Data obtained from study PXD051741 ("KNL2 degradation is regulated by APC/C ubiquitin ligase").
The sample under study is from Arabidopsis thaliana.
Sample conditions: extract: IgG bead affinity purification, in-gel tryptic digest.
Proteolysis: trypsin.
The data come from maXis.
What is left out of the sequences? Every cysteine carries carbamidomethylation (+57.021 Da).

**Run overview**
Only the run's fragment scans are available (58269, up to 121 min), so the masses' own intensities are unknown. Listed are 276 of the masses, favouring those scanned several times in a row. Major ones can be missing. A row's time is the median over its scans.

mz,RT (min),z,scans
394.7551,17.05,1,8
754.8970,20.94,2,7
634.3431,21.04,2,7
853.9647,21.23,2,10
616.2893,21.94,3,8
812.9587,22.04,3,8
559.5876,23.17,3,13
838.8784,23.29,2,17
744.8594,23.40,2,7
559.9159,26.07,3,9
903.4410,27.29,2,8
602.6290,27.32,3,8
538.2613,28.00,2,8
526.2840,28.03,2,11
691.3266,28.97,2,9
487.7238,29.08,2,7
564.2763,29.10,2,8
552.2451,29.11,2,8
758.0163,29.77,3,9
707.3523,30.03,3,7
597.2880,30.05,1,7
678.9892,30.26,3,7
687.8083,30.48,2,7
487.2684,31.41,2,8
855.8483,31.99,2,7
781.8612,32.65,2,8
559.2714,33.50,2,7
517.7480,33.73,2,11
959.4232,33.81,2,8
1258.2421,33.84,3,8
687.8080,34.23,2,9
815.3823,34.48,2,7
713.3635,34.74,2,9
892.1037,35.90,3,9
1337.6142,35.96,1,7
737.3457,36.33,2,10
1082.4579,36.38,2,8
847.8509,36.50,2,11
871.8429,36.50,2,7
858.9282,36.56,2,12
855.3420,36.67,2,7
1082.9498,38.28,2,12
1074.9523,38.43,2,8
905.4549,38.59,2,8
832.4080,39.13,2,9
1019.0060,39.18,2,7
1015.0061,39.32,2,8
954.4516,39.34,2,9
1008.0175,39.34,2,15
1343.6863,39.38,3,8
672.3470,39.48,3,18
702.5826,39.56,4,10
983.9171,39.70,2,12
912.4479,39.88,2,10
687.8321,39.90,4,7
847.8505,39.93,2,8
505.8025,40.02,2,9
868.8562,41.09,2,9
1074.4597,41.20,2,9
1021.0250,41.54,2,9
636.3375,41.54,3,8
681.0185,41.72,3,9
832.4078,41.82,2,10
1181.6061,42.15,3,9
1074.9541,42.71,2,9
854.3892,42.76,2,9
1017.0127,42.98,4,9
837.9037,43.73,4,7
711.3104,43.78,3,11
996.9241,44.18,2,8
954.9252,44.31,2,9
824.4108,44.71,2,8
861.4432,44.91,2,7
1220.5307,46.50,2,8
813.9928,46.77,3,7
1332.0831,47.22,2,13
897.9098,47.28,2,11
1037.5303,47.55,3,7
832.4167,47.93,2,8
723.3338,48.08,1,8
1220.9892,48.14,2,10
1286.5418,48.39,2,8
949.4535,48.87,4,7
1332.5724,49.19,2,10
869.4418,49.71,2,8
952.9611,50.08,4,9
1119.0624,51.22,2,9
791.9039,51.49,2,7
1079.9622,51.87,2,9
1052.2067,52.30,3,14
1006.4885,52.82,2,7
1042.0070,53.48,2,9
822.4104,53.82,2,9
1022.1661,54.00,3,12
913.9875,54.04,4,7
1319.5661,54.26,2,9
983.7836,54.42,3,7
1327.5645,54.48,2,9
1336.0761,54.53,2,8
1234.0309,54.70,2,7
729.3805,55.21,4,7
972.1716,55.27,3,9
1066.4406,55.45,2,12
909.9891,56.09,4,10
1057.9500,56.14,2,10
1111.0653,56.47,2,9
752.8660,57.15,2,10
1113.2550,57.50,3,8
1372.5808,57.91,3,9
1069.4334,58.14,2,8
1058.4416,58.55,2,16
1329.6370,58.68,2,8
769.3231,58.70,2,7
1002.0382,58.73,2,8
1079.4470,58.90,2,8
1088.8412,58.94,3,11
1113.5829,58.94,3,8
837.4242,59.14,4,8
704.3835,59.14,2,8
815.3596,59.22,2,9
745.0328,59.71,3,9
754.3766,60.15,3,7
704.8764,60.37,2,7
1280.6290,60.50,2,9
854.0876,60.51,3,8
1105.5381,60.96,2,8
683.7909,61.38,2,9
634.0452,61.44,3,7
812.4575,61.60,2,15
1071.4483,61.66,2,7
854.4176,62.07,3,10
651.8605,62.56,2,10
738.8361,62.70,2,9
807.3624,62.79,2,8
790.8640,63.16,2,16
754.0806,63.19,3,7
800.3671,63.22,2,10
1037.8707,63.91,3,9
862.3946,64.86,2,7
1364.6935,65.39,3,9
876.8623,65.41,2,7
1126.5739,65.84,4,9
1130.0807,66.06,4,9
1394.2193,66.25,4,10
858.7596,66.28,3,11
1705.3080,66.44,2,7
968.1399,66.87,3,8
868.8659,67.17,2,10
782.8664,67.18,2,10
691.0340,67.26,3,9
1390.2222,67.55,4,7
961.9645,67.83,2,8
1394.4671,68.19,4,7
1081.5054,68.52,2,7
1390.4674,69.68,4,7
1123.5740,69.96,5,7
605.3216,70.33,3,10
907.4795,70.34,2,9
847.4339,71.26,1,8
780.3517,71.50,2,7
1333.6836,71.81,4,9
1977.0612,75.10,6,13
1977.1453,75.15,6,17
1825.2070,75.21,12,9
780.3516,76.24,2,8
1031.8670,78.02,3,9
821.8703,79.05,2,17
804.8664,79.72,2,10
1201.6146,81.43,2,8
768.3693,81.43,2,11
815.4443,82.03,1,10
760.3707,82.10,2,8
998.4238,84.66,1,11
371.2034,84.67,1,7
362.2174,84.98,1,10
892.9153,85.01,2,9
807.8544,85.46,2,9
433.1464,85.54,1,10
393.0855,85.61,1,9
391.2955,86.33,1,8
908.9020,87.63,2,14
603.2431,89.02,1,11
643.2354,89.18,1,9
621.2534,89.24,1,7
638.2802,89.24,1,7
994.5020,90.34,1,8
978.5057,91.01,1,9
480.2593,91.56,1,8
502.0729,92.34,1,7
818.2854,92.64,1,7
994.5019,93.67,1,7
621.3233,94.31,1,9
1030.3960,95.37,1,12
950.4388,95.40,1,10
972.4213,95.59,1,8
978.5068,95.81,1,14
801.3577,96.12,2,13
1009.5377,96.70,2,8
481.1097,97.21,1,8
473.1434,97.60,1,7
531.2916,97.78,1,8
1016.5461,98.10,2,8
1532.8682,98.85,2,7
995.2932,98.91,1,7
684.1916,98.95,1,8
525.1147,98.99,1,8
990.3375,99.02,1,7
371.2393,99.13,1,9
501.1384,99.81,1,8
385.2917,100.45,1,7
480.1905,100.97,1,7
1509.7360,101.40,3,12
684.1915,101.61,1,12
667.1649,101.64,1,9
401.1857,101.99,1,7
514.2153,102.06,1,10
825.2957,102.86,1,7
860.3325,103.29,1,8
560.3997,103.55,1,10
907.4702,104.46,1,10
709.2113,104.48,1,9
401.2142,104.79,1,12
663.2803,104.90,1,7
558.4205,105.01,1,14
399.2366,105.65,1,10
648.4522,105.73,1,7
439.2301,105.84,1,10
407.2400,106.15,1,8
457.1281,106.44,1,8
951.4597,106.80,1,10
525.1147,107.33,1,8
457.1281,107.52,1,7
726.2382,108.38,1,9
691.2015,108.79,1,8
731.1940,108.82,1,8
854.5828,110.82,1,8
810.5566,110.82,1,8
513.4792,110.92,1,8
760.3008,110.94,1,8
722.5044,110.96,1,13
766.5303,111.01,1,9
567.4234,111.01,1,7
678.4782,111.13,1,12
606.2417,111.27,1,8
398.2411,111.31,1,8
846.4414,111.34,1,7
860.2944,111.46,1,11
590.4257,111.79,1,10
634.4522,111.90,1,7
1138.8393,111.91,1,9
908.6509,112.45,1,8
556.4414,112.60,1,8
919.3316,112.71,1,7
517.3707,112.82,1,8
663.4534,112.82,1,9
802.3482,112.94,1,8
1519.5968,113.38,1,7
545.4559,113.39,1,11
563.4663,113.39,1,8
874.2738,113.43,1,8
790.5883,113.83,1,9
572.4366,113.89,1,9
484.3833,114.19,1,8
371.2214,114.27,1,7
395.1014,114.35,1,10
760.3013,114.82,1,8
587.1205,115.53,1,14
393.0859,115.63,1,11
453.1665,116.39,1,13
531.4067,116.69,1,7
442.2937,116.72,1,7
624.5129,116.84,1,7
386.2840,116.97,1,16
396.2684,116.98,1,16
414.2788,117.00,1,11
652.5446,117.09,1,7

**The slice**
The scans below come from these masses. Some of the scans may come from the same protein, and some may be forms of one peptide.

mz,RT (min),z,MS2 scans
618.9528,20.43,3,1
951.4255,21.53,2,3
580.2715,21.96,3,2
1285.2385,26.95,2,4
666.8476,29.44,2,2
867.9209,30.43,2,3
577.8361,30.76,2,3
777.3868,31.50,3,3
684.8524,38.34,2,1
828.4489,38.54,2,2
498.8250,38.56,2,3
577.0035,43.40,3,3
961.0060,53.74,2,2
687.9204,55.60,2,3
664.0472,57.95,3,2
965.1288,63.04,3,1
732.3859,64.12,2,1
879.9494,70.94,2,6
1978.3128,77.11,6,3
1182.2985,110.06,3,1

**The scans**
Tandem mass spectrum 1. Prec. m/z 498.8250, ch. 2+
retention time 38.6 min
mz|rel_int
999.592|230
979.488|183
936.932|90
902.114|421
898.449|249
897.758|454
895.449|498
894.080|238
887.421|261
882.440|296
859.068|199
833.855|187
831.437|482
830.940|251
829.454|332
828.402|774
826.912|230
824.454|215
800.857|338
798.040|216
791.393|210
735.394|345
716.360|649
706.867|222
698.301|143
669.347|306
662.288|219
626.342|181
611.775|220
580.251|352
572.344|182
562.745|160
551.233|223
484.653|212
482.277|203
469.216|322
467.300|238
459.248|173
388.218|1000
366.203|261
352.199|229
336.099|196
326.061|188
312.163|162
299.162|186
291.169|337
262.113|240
Peak labels: 291.169 y3 +SGK, 388.218 y4 +P, 459.248 y5 +A, 572.344 y6 +I
Peptide call: VVLIIAPSGK
ID confidence: fairly confident
Not ruled out: -
Source protein: hypothetical protein (At1g51580, A0A178WDD2)

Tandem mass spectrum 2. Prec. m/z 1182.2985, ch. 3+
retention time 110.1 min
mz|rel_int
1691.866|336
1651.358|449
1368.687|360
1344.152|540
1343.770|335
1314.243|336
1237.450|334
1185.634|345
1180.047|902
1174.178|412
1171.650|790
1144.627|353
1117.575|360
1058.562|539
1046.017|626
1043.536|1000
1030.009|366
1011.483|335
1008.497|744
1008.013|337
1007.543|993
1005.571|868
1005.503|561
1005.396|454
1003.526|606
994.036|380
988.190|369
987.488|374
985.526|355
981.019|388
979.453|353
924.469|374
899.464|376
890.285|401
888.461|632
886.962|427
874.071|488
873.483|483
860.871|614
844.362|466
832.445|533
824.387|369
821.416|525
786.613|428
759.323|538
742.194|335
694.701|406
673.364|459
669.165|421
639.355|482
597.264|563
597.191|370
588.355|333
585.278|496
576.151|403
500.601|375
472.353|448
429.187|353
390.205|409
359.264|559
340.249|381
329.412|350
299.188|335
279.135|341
Peak labels: 359.264 y3 +LVK, 472.353 y4 +L, 1058.562 y9, 1171.650 y10 +I, 585.278 b6, 1043.536 b10-H2O
Peptide call: DGIEIGVITYTVLVDWMANLGLIEEAEQLLVK
ID confidence: tentative
Not ruled out: -
Source protein: PROP1-like PPR domain-containing protein (At1g19520, A0A654ECT9), if the peptide is right

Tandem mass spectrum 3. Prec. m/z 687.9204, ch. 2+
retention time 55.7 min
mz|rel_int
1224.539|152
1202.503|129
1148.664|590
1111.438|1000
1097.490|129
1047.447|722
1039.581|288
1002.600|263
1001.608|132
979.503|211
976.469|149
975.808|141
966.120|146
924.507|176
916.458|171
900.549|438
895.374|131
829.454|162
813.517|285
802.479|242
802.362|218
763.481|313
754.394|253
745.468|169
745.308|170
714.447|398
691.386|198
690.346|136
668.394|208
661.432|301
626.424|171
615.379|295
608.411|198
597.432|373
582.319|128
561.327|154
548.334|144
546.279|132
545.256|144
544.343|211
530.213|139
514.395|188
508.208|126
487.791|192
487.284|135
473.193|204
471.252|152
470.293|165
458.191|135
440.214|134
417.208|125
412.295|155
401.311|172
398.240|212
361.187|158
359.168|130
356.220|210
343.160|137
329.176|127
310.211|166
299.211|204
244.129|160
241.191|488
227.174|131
Peak labels: 544.343 y6, 615.379 y7 +A, 714.447 y8 +V, 813.517 y9 +V, 900.549 y10 +S, 1148.664 y12 +FT, 227.174 b2 +II, 470.293 y5-NH3
Peptide call: IIFTSVVAGGIIGK
ID confidence: confident
Not ruled out: -
Source protein: RNA-binding KH domain-containing protein (At2g22600, F4IJK5)

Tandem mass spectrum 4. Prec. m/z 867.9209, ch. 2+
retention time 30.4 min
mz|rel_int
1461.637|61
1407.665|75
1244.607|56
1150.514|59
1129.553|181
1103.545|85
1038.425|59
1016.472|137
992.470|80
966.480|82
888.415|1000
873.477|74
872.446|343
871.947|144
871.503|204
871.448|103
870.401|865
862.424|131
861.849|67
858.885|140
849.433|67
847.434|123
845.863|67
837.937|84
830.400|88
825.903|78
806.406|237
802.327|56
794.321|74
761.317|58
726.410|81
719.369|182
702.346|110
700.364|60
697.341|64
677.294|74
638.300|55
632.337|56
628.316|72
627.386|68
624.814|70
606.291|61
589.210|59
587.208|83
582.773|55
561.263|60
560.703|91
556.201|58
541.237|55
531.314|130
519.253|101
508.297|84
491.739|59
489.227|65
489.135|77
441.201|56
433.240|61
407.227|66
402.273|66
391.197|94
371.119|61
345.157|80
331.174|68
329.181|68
Peak labels: 888.415 y8, 1016.472 y9 +Q, 1129.553 y10 +L, 329.181 b3 +SQI, 606.291 b5 +YN, 719.369 b6 +L, 847.434 b7 +Q, 870.401 y8-H2O, 702.346 b6-NH3, 830.400 b7-NH3, 391.197 internal-IYN, 519.253 internal-QIYN
Peptide call: SQIYNLQPSQQDASR
ID confidence: fairly confident
Not ruled out: -
Source protein: RNA-binding KH domain-containing protein (At2g22600, F4IJK5)

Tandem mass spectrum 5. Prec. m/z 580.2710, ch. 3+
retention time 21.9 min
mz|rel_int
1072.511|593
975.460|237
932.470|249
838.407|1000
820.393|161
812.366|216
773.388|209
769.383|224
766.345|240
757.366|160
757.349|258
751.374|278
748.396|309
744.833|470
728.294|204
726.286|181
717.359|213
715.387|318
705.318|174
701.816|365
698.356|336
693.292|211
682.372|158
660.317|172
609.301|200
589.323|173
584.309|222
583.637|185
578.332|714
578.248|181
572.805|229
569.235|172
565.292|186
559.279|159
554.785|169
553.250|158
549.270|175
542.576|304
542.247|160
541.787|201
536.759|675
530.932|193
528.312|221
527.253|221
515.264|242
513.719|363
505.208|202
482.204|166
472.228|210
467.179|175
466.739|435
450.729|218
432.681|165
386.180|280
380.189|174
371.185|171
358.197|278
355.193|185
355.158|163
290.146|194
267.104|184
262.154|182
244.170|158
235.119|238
Peak labels: -
Peptide call: none found

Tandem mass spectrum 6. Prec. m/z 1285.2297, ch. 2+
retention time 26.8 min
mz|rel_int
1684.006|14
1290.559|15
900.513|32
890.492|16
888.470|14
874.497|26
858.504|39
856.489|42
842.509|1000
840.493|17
Peak labels: -
Peptide call: none found

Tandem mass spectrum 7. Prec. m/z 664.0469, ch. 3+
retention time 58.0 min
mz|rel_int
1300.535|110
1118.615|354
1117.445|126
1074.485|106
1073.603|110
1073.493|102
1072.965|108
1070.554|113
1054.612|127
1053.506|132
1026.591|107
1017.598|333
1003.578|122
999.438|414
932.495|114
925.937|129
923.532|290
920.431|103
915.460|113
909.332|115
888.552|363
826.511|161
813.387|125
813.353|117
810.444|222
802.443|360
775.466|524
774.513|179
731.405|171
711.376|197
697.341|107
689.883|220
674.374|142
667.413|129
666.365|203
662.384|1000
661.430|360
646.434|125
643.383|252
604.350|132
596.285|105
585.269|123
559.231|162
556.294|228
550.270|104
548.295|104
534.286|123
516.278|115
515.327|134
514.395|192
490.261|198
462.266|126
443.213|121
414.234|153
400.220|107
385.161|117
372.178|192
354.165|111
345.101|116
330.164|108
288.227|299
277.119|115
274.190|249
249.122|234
Peak labels: 711.376 y6, 810.444 y7 +V, 923.532 y8 +L, 462.266 y8 2+, 689.883 y12 2+, 414.234 b4
Peptide call: LSVNVVDNLLLVHQIDAK
ID confidence: fairly confident
Not ruled out: -
Source protein: Uncharacterized protein (Q9LHM0)

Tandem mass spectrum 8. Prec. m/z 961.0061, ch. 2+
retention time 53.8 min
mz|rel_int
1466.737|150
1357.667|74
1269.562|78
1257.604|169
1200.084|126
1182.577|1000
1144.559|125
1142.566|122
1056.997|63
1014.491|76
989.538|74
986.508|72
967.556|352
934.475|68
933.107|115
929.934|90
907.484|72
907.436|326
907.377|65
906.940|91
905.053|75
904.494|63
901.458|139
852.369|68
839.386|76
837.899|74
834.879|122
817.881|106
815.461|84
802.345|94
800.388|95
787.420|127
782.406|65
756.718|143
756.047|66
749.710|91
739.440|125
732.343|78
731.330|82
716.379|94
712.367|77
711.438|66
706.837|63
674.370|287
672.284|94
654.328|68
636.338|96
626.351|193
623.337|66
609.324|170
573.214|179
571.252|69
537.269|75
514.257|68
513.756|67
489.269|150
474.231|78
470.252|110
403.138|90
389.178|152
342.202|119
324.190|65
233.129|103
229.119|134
Peak labels: 1014.491 y8, 1182.577 y10 +PA, 1466.737 y13 +NGL, 229.119 b2 +VE, 342.202 b3 +L, 626.351 b6 +ING, 739.440 b7 +L, 324.190 b3-H2O, 609.324 b6-NH3, 711.438 a7
Peptide call: VELINGLPADM[Oxidation]TITVYR
ID confidence: fairly confident
Not ruled out: -
Source protein: Threonine--tRNA ligase, mitochondrial 1 (THRRS, O04630)

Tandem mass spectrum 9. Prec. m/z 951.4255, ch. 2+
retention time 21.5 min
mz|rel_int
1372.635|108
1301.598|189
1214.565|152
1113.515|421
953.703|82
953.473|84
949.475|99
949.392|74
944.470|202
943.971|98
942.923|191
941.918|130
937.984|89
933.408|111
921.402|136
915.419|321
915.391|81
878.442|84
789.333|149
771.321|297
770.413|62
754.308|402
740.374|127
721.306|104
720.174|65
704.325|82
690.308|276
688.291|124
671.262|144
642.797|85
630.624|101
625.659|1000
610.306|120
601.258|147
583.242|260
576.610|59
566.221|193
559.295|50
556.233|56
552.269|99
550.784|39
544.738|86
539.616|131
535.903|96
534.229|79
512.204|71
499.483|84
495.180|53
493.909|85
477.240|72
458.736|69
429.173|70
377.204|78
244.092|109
Peak labels: 690.308 y6, 915.419 y9 +PGA, 1113.515 y11 +PT, 1214.565 y12 +T, 1301.598 y13 +S, 1372.635 y14 +A, 244.092 b2 +NE, 429.173 b4 +NA, 601.258 b6 +TA, 688.291 b7 +S, 789.333 b8 +T, 512.204 b5-H2O, 583.242 b6-H2O, 671.262 b7-NH3, 771.321 b8-H2O, 942.923 precursor-NH3 2+
Peptide call: NENATASTPTPGASPDSER
ID confidence: fairly confident
Not ruled out: -
Source protein: Uncharacterized protein (Q9LHM0)

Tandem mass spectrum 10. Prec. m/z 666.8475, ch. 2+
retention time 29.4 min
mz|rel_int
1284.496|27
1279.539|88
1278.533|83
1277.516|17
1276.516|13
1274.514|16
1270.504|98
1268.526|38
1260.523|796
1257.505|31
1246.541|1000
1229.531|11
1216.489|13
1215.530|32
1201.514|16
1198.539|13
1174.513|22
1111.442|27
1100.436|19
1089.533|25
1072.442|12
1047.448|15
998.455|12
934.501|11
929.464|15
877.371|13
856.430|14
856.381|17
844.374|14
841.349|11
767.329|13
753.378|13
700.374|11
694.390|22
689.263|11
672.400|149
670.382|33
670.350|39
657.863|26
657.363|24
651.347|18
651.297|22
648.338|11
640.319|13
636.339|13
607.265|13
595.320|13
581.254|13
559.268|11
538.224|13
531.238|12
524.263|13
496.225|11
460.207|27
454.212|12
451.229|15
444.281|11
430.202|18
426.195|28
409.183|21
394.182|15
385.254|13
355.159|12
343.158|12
Peak labels: 595.320 y5, 694.390 y6 +V, 355.159 b4, 426.195 b5 +A, 1089.533 b11
Peptide call: [Gln->pyro-Glu]-QVSGANVVVHDPK
ID confidence: fairly confident
Not ruled out: -
Source protein: hypothetical protein (At1g51580, A0A178WDD2)

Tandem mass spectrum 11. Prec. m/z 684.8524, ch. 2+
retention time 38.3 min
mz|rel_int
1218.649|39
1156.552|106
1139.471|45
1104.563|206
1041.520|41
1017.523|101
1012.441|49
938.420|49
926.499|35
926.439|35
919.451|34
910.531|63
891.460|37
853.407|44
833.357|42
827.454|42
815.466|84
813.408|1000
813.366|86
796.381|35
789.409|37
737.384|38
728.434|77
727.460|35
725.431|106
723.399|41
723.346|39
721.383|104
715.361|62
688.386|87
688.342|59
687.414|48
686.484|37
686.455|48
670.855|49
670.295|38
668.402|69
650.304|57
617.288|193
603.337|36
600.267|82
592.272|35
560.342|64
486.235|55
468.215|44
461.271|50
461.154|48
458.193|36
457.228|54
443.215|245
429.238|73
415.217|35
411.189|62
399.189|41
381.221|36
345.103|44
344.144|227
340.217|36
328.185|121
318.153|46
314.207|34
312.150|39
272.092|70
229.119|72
Peak labels: 617.288 y5, 813.408 y7 +PV, 926.499 y8 +I, 1041.520 y9 +D, 1156.552 y10 +D, 328.185 b3 +VID, 443.215 b4 +D, 600.267 y5-NH3, 796.381 y7-NH3, 415.217 a4, 344.144 internal-IDD, 457.228 internal-IDDI
Peptide call: VIDDIPVPSEER
ID confidence: fairly confident
Not ruled out: -
Source protein: hypothetical protein (At1g51580, A0A178WDD2)

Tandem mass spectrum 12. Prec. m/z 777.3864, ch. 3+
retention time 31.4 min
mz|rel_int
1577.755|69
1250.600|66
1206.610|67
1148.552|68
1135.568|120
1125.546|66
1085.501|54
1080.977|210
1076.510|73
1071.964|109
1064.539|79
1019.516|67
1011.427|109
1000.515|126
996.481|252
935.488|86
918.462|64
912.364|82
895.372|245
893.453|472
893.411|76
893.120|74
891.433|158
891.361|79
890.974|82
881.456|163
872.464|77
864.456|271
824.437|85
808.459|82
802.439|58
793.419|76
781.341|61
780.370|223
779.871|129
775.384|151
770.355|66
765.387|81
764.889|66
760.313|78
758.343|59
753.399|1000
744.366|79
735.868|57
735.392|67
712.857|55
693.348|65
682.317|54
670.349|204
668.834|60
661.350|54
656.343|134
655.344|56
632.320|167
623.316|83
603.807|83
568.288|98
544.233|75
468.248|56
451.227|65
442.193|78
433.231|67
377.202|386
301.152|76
Peak labels: 656.343 y5, 753.399 y6 +P, 377.202 y6 2+, 824.437 y7 +A, 881.456 y8 +G, 996.481 y9 +D, 623.316 b7, 765.387 b9 +AA, 864.456 b10 +V, 935.488 b11 +A, 1064.539 b12 +E, 1135.568 b13 +A, 1206.610 b14 +A, 1577.755 b19, 918.462 b11-NH3, 301.152 internal-QTA, 451.227 internal-PPQQ
Peptide call: APPAGQTAAVAEAAGADGAPPQQQR
ID confidence: confident
Not ruled out: -
Source protein: Transmembrane CLPTM1 family protein (At5g23575, A0A5S9Y6K4)

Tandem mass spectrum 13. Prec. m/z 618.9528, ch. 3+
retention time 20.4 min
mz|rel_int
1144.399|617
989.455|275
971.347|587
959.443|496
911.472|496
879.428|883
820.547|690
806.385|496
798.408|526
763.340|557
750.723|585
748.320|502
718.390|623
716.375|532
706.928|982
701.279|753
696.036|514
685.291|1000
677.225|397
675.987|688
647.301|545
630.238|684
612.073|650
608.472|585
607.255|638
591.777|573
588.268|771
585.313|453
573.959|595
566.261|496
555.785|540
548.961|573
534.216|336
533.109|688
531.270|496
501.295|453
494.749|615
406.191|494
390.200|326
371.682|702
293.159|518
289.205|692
Peak labels: -
Peptide call: not identified

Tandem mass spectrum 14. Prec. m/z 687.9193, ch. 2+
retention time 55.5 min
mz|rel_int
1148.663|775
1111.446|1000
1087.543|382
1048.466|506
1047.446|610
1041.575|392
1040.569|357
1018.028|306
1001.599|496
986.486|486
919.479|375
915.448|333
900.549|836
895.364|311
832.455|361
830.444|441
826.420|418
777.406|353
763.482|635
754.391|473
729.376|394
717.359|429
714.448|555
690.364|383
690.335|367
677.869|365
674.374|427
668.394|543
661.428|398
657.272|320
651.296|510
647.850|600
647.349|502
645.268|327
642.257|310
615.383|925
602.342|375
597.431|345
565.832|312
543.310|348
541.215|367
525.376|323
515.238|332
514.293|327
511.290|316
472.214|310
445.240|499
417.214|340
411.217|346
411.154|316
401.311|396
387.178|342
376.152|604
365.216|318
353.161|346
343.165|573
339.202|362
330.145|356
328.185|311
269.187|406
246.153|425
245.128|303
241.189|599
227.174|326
The same precursor as scan 3 and at about the same time. Recurring here: scan 3's b2, y7, y8, y10 and y12.
Peak labels: 615.383 y7, 714.448 y8 +V, 900.549 y10 +SV, 1001.599 y11 +T, 1148.663 y12 +F, 227.174 b2 +II, 565.832 y12-H2O 2+
Peptide call: IIFTSVVAGGIIGK
ID confidence: fairly confident
Not ruled out: -
Source protein: RNA-binding KH domain-containing protein (At2g22600, F4IJK5)

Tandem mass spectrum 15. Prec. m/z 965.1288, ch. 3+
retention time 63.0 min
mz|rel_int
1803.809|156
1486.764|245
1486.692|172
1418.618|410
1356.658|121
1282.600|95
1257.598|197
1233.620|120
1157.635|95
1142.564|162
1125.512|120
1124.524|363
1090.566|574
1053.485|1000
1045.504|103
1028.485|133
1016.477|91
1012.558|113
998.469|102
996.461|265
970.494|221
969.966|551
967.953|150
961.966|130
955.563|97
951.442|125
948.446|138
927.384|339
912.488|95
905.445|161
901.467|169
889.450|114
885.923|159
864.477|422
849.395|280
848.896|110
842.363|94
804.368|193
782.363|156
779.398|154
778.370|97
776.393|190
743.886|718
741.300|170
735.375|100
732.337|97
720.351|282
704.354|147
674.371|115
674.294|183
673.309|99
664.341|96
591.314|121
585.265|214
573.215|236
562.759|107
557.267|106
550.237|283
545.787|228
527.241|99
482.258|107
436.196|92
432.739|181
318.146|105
Peak labels: 864.477 y8, 432.739 y8 2+, 1090.566 y10 +PE, 545.787 y10 2+, 704.354 y13 2+ +GPY, 948.446 y17 2+, 1045.504 y19 2+ +PP, 804.368 b8, 998.469 b10 +PP, 1486.692 b14, 1803.809 b17 +GPY, 673.309 b6-NH3
Peptide call: LPFQGM[Oxidation]GGPPPPFM[Oxidation]GPYPEPPPPFGPR
ID confidence: tentative
Not ruled out: -
Source protein: hypothetical protein (At1g51580, A0A178WDD2), if the peptide is right

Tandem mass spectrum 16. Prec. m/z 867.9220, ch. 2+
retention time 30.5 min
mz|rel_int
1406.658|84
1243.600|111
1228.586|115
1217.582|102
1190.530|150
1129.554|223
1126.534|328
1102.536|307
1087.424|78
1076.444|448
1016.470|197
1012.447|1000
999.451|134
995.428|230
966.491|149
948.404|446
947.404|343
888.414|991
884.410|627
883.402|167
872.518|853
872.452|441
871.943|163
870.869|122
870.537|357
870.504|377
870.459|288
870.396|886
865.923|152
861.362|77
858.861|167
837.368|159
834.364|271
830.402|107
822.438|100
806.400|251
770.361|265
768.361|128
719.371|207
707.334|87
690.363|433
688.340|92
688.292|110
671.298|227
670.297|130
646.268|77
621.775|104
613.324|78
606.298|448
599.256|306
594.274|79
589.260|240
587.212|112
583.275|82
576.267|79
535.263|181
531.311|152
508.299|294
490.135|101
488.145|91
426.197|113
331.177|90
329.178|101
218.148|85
The same precursor as scan 4 and at about the same time. Recurring here: that scan's b3, b6, y8, y9 and y10.
Peak labels: 576.267 y5, 888.414 y8 +PSQ, 1016.470 y9 +Q, 1129.554 y10 +L, 1243.600 y11 +N, 1406.658 y12 +Y, 329.178 b3 +SQI, 719.371 b6 +YNL, 870.396 y8-H2O, 999.451 y9-NH3, 589.260 b5-NH3, 830.402 b7-NH3
Peptide call: SQIYNLQPSQQDASR
ID confidence: fairly confident
Not ruled out: -
Source protein: RNA-binding KH domain-containing protein (At2g22600, F4IJK5)

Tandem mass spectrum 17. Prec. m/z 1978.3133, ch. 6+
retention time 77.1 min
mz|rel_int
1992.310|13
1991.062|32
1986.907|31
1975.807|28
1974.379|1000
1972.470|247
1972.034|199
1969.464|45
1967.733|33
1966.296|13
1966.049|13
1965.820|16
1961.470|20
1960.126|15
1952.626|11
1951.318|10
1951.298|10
Peak labels: -
Peptide call: unassigned

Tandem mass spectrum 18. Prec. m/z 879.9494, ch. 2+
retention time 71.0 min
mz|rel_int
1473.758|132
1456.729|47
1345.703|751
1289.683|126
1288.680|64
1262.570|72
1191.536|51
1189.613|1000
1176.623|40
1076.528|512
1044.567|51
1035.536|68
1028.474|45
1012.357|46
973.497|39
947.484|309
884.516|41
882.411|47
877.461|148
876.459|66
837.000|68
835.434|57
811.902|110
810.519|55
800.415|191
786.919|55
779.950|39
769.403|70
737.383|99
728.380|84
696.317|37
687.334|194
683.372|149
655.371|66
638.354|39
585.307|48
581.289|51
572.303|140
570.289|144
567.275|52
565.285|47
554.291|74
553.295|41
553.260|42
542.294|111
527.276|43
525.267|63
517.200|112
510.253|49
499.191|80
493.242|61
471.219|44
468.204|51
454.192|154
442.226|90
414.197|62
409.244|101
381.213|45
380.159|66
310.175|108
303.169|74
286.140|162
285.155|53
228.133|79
Peak labels: 310.175 y2 +YK, 409.244 y3 +V, 572.303 y4 +Y, 687.334 y5 +D, 800.415 y6 +I, 947.484 y7 +F, 1076.528 y8 +E, 1189.613 y9 +L, 1288.680 y10 +V, 1345.703 y11 +G, 1473.758 y12 +Q, 737.383 y12 2+, 786.919 y13 2+ +V, 286.140 b3 +GEV, 414.197 b4 +Q, 471.219 b5 +G, 570.289 b6 +V, 683.372 b7 +L, 1456.729 y12-NH3, 728.380 y12-H2O 2+, 454.192 b5-NH3, 553.260 b6-NH3, 542.294 a6, 228.133 internal-VQ, 285.155 internal-VQG
Peptide call: GEVQGVLEFIDYVYK
ID confidence: confident
Not ruled out: -
Source protein: Threonine--tRNA ligase, mitochondrial 1 (THRRS, O04630)

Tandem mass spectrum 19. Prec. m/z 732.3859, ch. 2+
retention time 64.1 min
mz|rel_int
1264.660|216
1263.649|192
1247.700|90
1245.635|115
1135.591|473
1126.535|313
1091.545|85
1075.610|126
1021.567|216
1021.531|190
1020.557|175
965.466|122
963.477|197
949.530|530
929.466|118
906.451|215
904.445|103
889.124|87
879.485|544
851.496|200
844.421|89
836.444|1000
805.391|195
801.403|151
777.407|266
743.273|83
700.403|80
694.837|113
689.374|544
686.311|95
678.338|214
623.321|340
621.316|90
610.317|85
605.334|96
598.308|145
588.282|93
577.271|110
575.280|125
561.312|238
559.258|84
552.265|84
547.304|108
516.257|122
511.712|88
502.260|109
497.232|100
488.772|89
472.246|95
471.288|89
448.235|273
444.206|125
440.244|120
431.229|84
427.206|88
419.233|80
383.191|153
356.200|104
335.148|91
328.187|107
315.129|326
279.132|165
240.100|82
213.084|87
Peak labels: 335.148 y2 +CR, 448.235 y3 +L, 561.312 y4 +I, 689.374 y5 +Q, 836.444 y6 +F, 949.530 y7 +L, 1020.557 y8 +A, 1135.591 y9 +D, 1263.649 y10 +Q, 444.206 b4, 1245.635 y10-H2O, 623.321 y10-H2O 2+, 497.232 b5-H2O, 610.317 b6-H2O, 315.129 internal-QDA, 1021.567 y8 isotope, 1264.660 y10 isotope
Peptide call: TVQDALFQILCR
ID confidence: confident
Not ruled out: -
Source protein: hypothetical protein (At1g51580, A0A178WDD2)

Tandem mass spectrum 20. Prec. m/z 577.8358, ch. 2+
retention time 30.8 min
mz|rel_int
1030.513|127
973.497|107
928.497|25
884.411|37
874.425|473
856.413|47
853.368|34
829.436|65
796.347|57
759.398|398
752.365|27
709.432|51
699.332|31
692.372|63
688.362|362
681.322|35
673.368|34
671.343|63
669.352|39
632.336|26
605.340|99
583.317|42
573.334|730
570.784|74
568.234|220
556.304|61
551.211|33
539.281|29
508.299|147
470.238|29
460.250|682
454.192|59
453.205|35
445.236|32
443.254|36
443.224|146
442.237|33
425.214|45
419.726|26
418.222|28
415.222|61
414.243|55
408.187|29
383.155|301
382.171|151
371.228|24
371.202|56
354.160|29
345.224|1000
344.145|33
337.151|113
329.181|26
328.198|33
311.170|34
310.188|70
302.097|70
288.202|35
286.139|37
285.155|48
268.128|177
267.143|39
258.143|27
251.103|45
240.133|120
Peak labels: 345.224 y3 +IGR, 605.340 y5 +PY, 692.372 y6 +S, 829.436 y7 +H, 415.222 y7 2+, 928.497 y8 +V, 328.198 y3-NH3
Peptide call: LLVHSPYIGR
ID confidence: fairly confident
Not ruled out: -
Source protein: hypothetical protein (At1g51580, A0A178WDD2)

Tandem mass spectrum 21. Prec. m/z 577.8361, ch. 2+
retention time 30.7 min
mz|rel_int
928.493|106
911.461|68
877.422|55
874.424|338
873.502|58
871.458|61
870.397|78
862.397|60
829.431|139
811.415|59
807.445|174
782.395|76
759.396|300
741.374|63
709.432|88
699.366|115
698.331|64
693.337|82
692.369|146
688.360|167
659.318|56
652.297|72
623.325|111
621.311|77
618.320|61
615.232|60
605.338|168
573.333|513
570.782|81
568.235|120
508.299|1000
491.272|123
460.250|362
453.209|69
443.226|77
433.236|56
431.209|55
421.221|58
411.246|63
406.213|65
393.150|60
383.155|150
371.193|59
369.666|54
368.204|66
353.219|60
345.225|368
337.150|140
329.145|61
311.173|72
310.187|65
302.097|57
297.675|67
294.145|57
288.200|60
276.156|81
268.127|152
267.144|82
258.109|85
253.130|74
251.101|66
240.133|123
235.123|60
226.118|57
Same precursor as scan 20 and at about the same time. Shared peaks include scan 20's y3, y5, y6, y7 and y8.
Peak labels: 345.225 y3 +IGR, 605.338 y5 +PY, 692.369 y6 +S, 829.431 y7 +H, 928.493 y8 +V, 811.415 y7-H2O, 406.213 y7-H2O 2+, 911.461 y8-NH3
Peptide call: LLVHSPYIGR
ID confidence: fairly confident
Not ruled out: -
Source protein: hypothetical protein (At1g51580, A0A178WDD2)

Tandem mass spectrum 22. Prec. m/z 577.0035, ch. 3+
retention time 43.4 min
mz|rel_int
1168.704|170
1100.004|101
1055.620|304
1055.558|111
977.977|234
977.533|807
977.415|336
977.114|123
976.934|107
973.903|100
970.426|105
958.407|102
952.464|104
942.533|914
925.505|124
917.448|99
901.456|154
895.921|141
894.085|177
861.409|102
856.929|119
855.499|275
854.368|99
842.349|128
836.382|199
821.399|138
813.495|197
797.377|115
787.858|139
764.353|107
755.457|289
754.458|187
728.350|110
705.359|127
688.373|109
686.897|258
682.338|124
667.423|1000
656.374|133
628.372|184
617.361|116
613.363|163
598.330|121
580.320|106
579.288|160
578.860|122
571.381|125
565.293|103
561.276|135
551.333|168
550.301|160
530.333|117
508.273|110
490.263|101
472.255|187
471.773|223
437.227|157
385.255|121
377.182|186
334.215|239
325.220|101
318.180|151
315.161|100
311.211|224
Peak labels: 385.255 y3 +PIR, 667.423 y6 +PGK, 334.215 y6 2+, 754.458 y7 +S, 855.499 y8 +T, 942.533 y9 +S, 471.773 y9 2+, 1055.620 y10 +I, 1168.704 y11 +L, 613.363 y12 2+ +G, 686.897 y13 2+ +F, 925.505 y9-NH3, 656.374 b7-H2O, 318.180 internal-FGL, 377.182 internal-TAFG
Peptide call: IATAFGLISTSPGKPIR
ID confidence: confident
Not ruled out: -
Source protein: Pentatricopeptide repeat-containing protein At5g48910 (PCMP-H38, Q9FI80)

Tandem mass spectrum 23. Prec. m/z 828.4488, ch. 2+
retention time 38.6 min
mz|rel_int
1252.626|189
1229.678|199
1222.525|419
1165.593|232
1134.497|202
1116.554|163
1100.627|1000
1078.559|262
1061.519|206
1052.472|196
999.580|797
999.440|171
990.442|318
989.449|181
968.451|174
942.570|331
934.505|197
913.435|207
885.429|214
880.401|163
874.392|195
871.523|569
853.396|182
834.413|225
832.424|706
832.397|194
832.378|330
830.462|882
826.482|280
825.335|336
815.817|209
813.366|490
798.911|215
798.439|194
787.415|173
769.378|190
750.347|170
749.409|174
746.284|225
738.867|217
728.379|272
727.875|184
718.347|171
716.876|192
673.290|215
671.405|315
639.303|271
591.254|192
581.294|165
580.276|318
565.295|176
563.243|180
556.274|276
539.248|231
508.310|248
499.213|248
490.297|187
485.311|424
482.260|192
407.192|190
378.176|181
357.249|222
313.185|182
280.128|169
Peak labels: 357.249 y3 +PLK, 485.311 y5 +GA, 671.405 y7 +SV, 871.523 y9 +SI, 942.570 y10 +A, 999.580 y11 +G, 1100.627 y12 +T, 1229.678 y13 +E, 313.185 b3 +ALQ, 556.274 b5 +NE, 727.875 y15-NH3 2+, 539.248 b5-NH3, 639.303 b6-H2O, 968.451 b10-NH3, 728.379 y15-NH3 2+ isotope
Peptide call: ALQNETGASISVGAPLK
ID confidence: confident
Not ruled out: -
Source protein: RNA-binding KH domain-containing protein (At2g22600, F4IJK5)

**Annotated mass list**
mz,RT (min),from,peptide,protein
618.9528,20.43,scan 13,unknown,-
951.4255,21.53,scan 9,NENATASTPTPGASPDSER,Uncharacterized protein (Q9LHM0)
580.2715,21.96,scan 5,unknown,-
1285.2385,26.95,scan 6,unknown,-
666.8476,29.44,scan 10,[Gln->pyro-Glu]-QVSGANVVVHDPK,hypothetical protein (A0A178WDD2)
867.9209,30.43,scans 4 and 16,SQIYNLQPSQQDASR,RNA-binding KH domain-containing protein (F4IJK5)
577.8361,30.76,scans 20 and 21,LLVHSPYIGR,hypothetical protein (A0A178WDD2)
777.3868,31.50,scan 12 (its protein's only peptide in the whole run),APPAGQTAAVAEAAGADGAPPQQQR,Transmembrane CLPTM1 family protein (A0A5S9Y6K4) (rests on one peptide)
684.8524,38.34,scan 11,VIDDIPVPSEER,hypothetical protein (A0A178WDD2)
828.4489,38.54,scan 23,ALQNETGASISVGAPLK,RNA-binding KH domain-containing protein (F4IJK5)
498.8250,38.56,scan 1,VVLIIAPSGK,hypothetical protein (A0A178WDD2)
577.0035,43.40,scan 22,IATAFGLISTSPGKPIR,PCMP-H38
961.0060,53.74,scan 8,VELINGLPADM[Oxidation]TITVYR,THRRS
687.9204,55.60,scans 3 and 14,IIFTSVVAGGIIGK,RNA-binding KH domain-containing protein (F4IJK5)
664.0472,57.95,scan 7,LSVNVVDNLLLVHQIDAK,Uncharacterized protein (Q9LHM0)
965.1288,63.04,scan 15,LPFQGM[Oxidation]GGPPPPFM[Oxidation]GPYPEPPPPFGPR (uncertain),"hypothetical protein (A0A178WDD2), if the peptide is right"
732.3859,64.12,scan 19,TVQDALFQILCR,hypothetical protein (A0A178WDD2)
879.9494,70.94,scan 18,GEVQGVLEFIDYVYK,THRRS
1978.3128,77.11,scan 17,unknown,-
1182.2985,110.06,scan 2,DGIEIGVITYTVLVDWMANLGLIEEAEQLLVK (uncertain),"PROP1-like PPR domain-containing protein (A0A654ECT9), if the peptide is right"

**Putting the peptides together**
- Scans 1, 10, 11, 19, 20 and 21: 5 peptides of hypothetical protein (At1g51580, A0A178WDD2). These scans cover residues 54-75, 364-373, 420-431 and 576-588 of its 621 residues. Scan 15 may belong here too.
- Scans 3, 4, 14, 16 and 23: 3 peptides of RNA-binding KH domain-containing protein (At2g22600, F4IJK5). These scans cover residues 281-294, 301-317 and 466-480 of its 632 residues.
- Scans 7 and 9: 2 peptides of Uncharacterized protein (Q9LHM0). These scans cover residues 351-368 and 523-541 of its 769 residues.
- Scans 8 and 18: 2 peptides of Threonine--tRNA ligase, mitochondrial 1 (THRRS, O04630). These scans cover residues 231-247 and 468-482 of its 709 residues.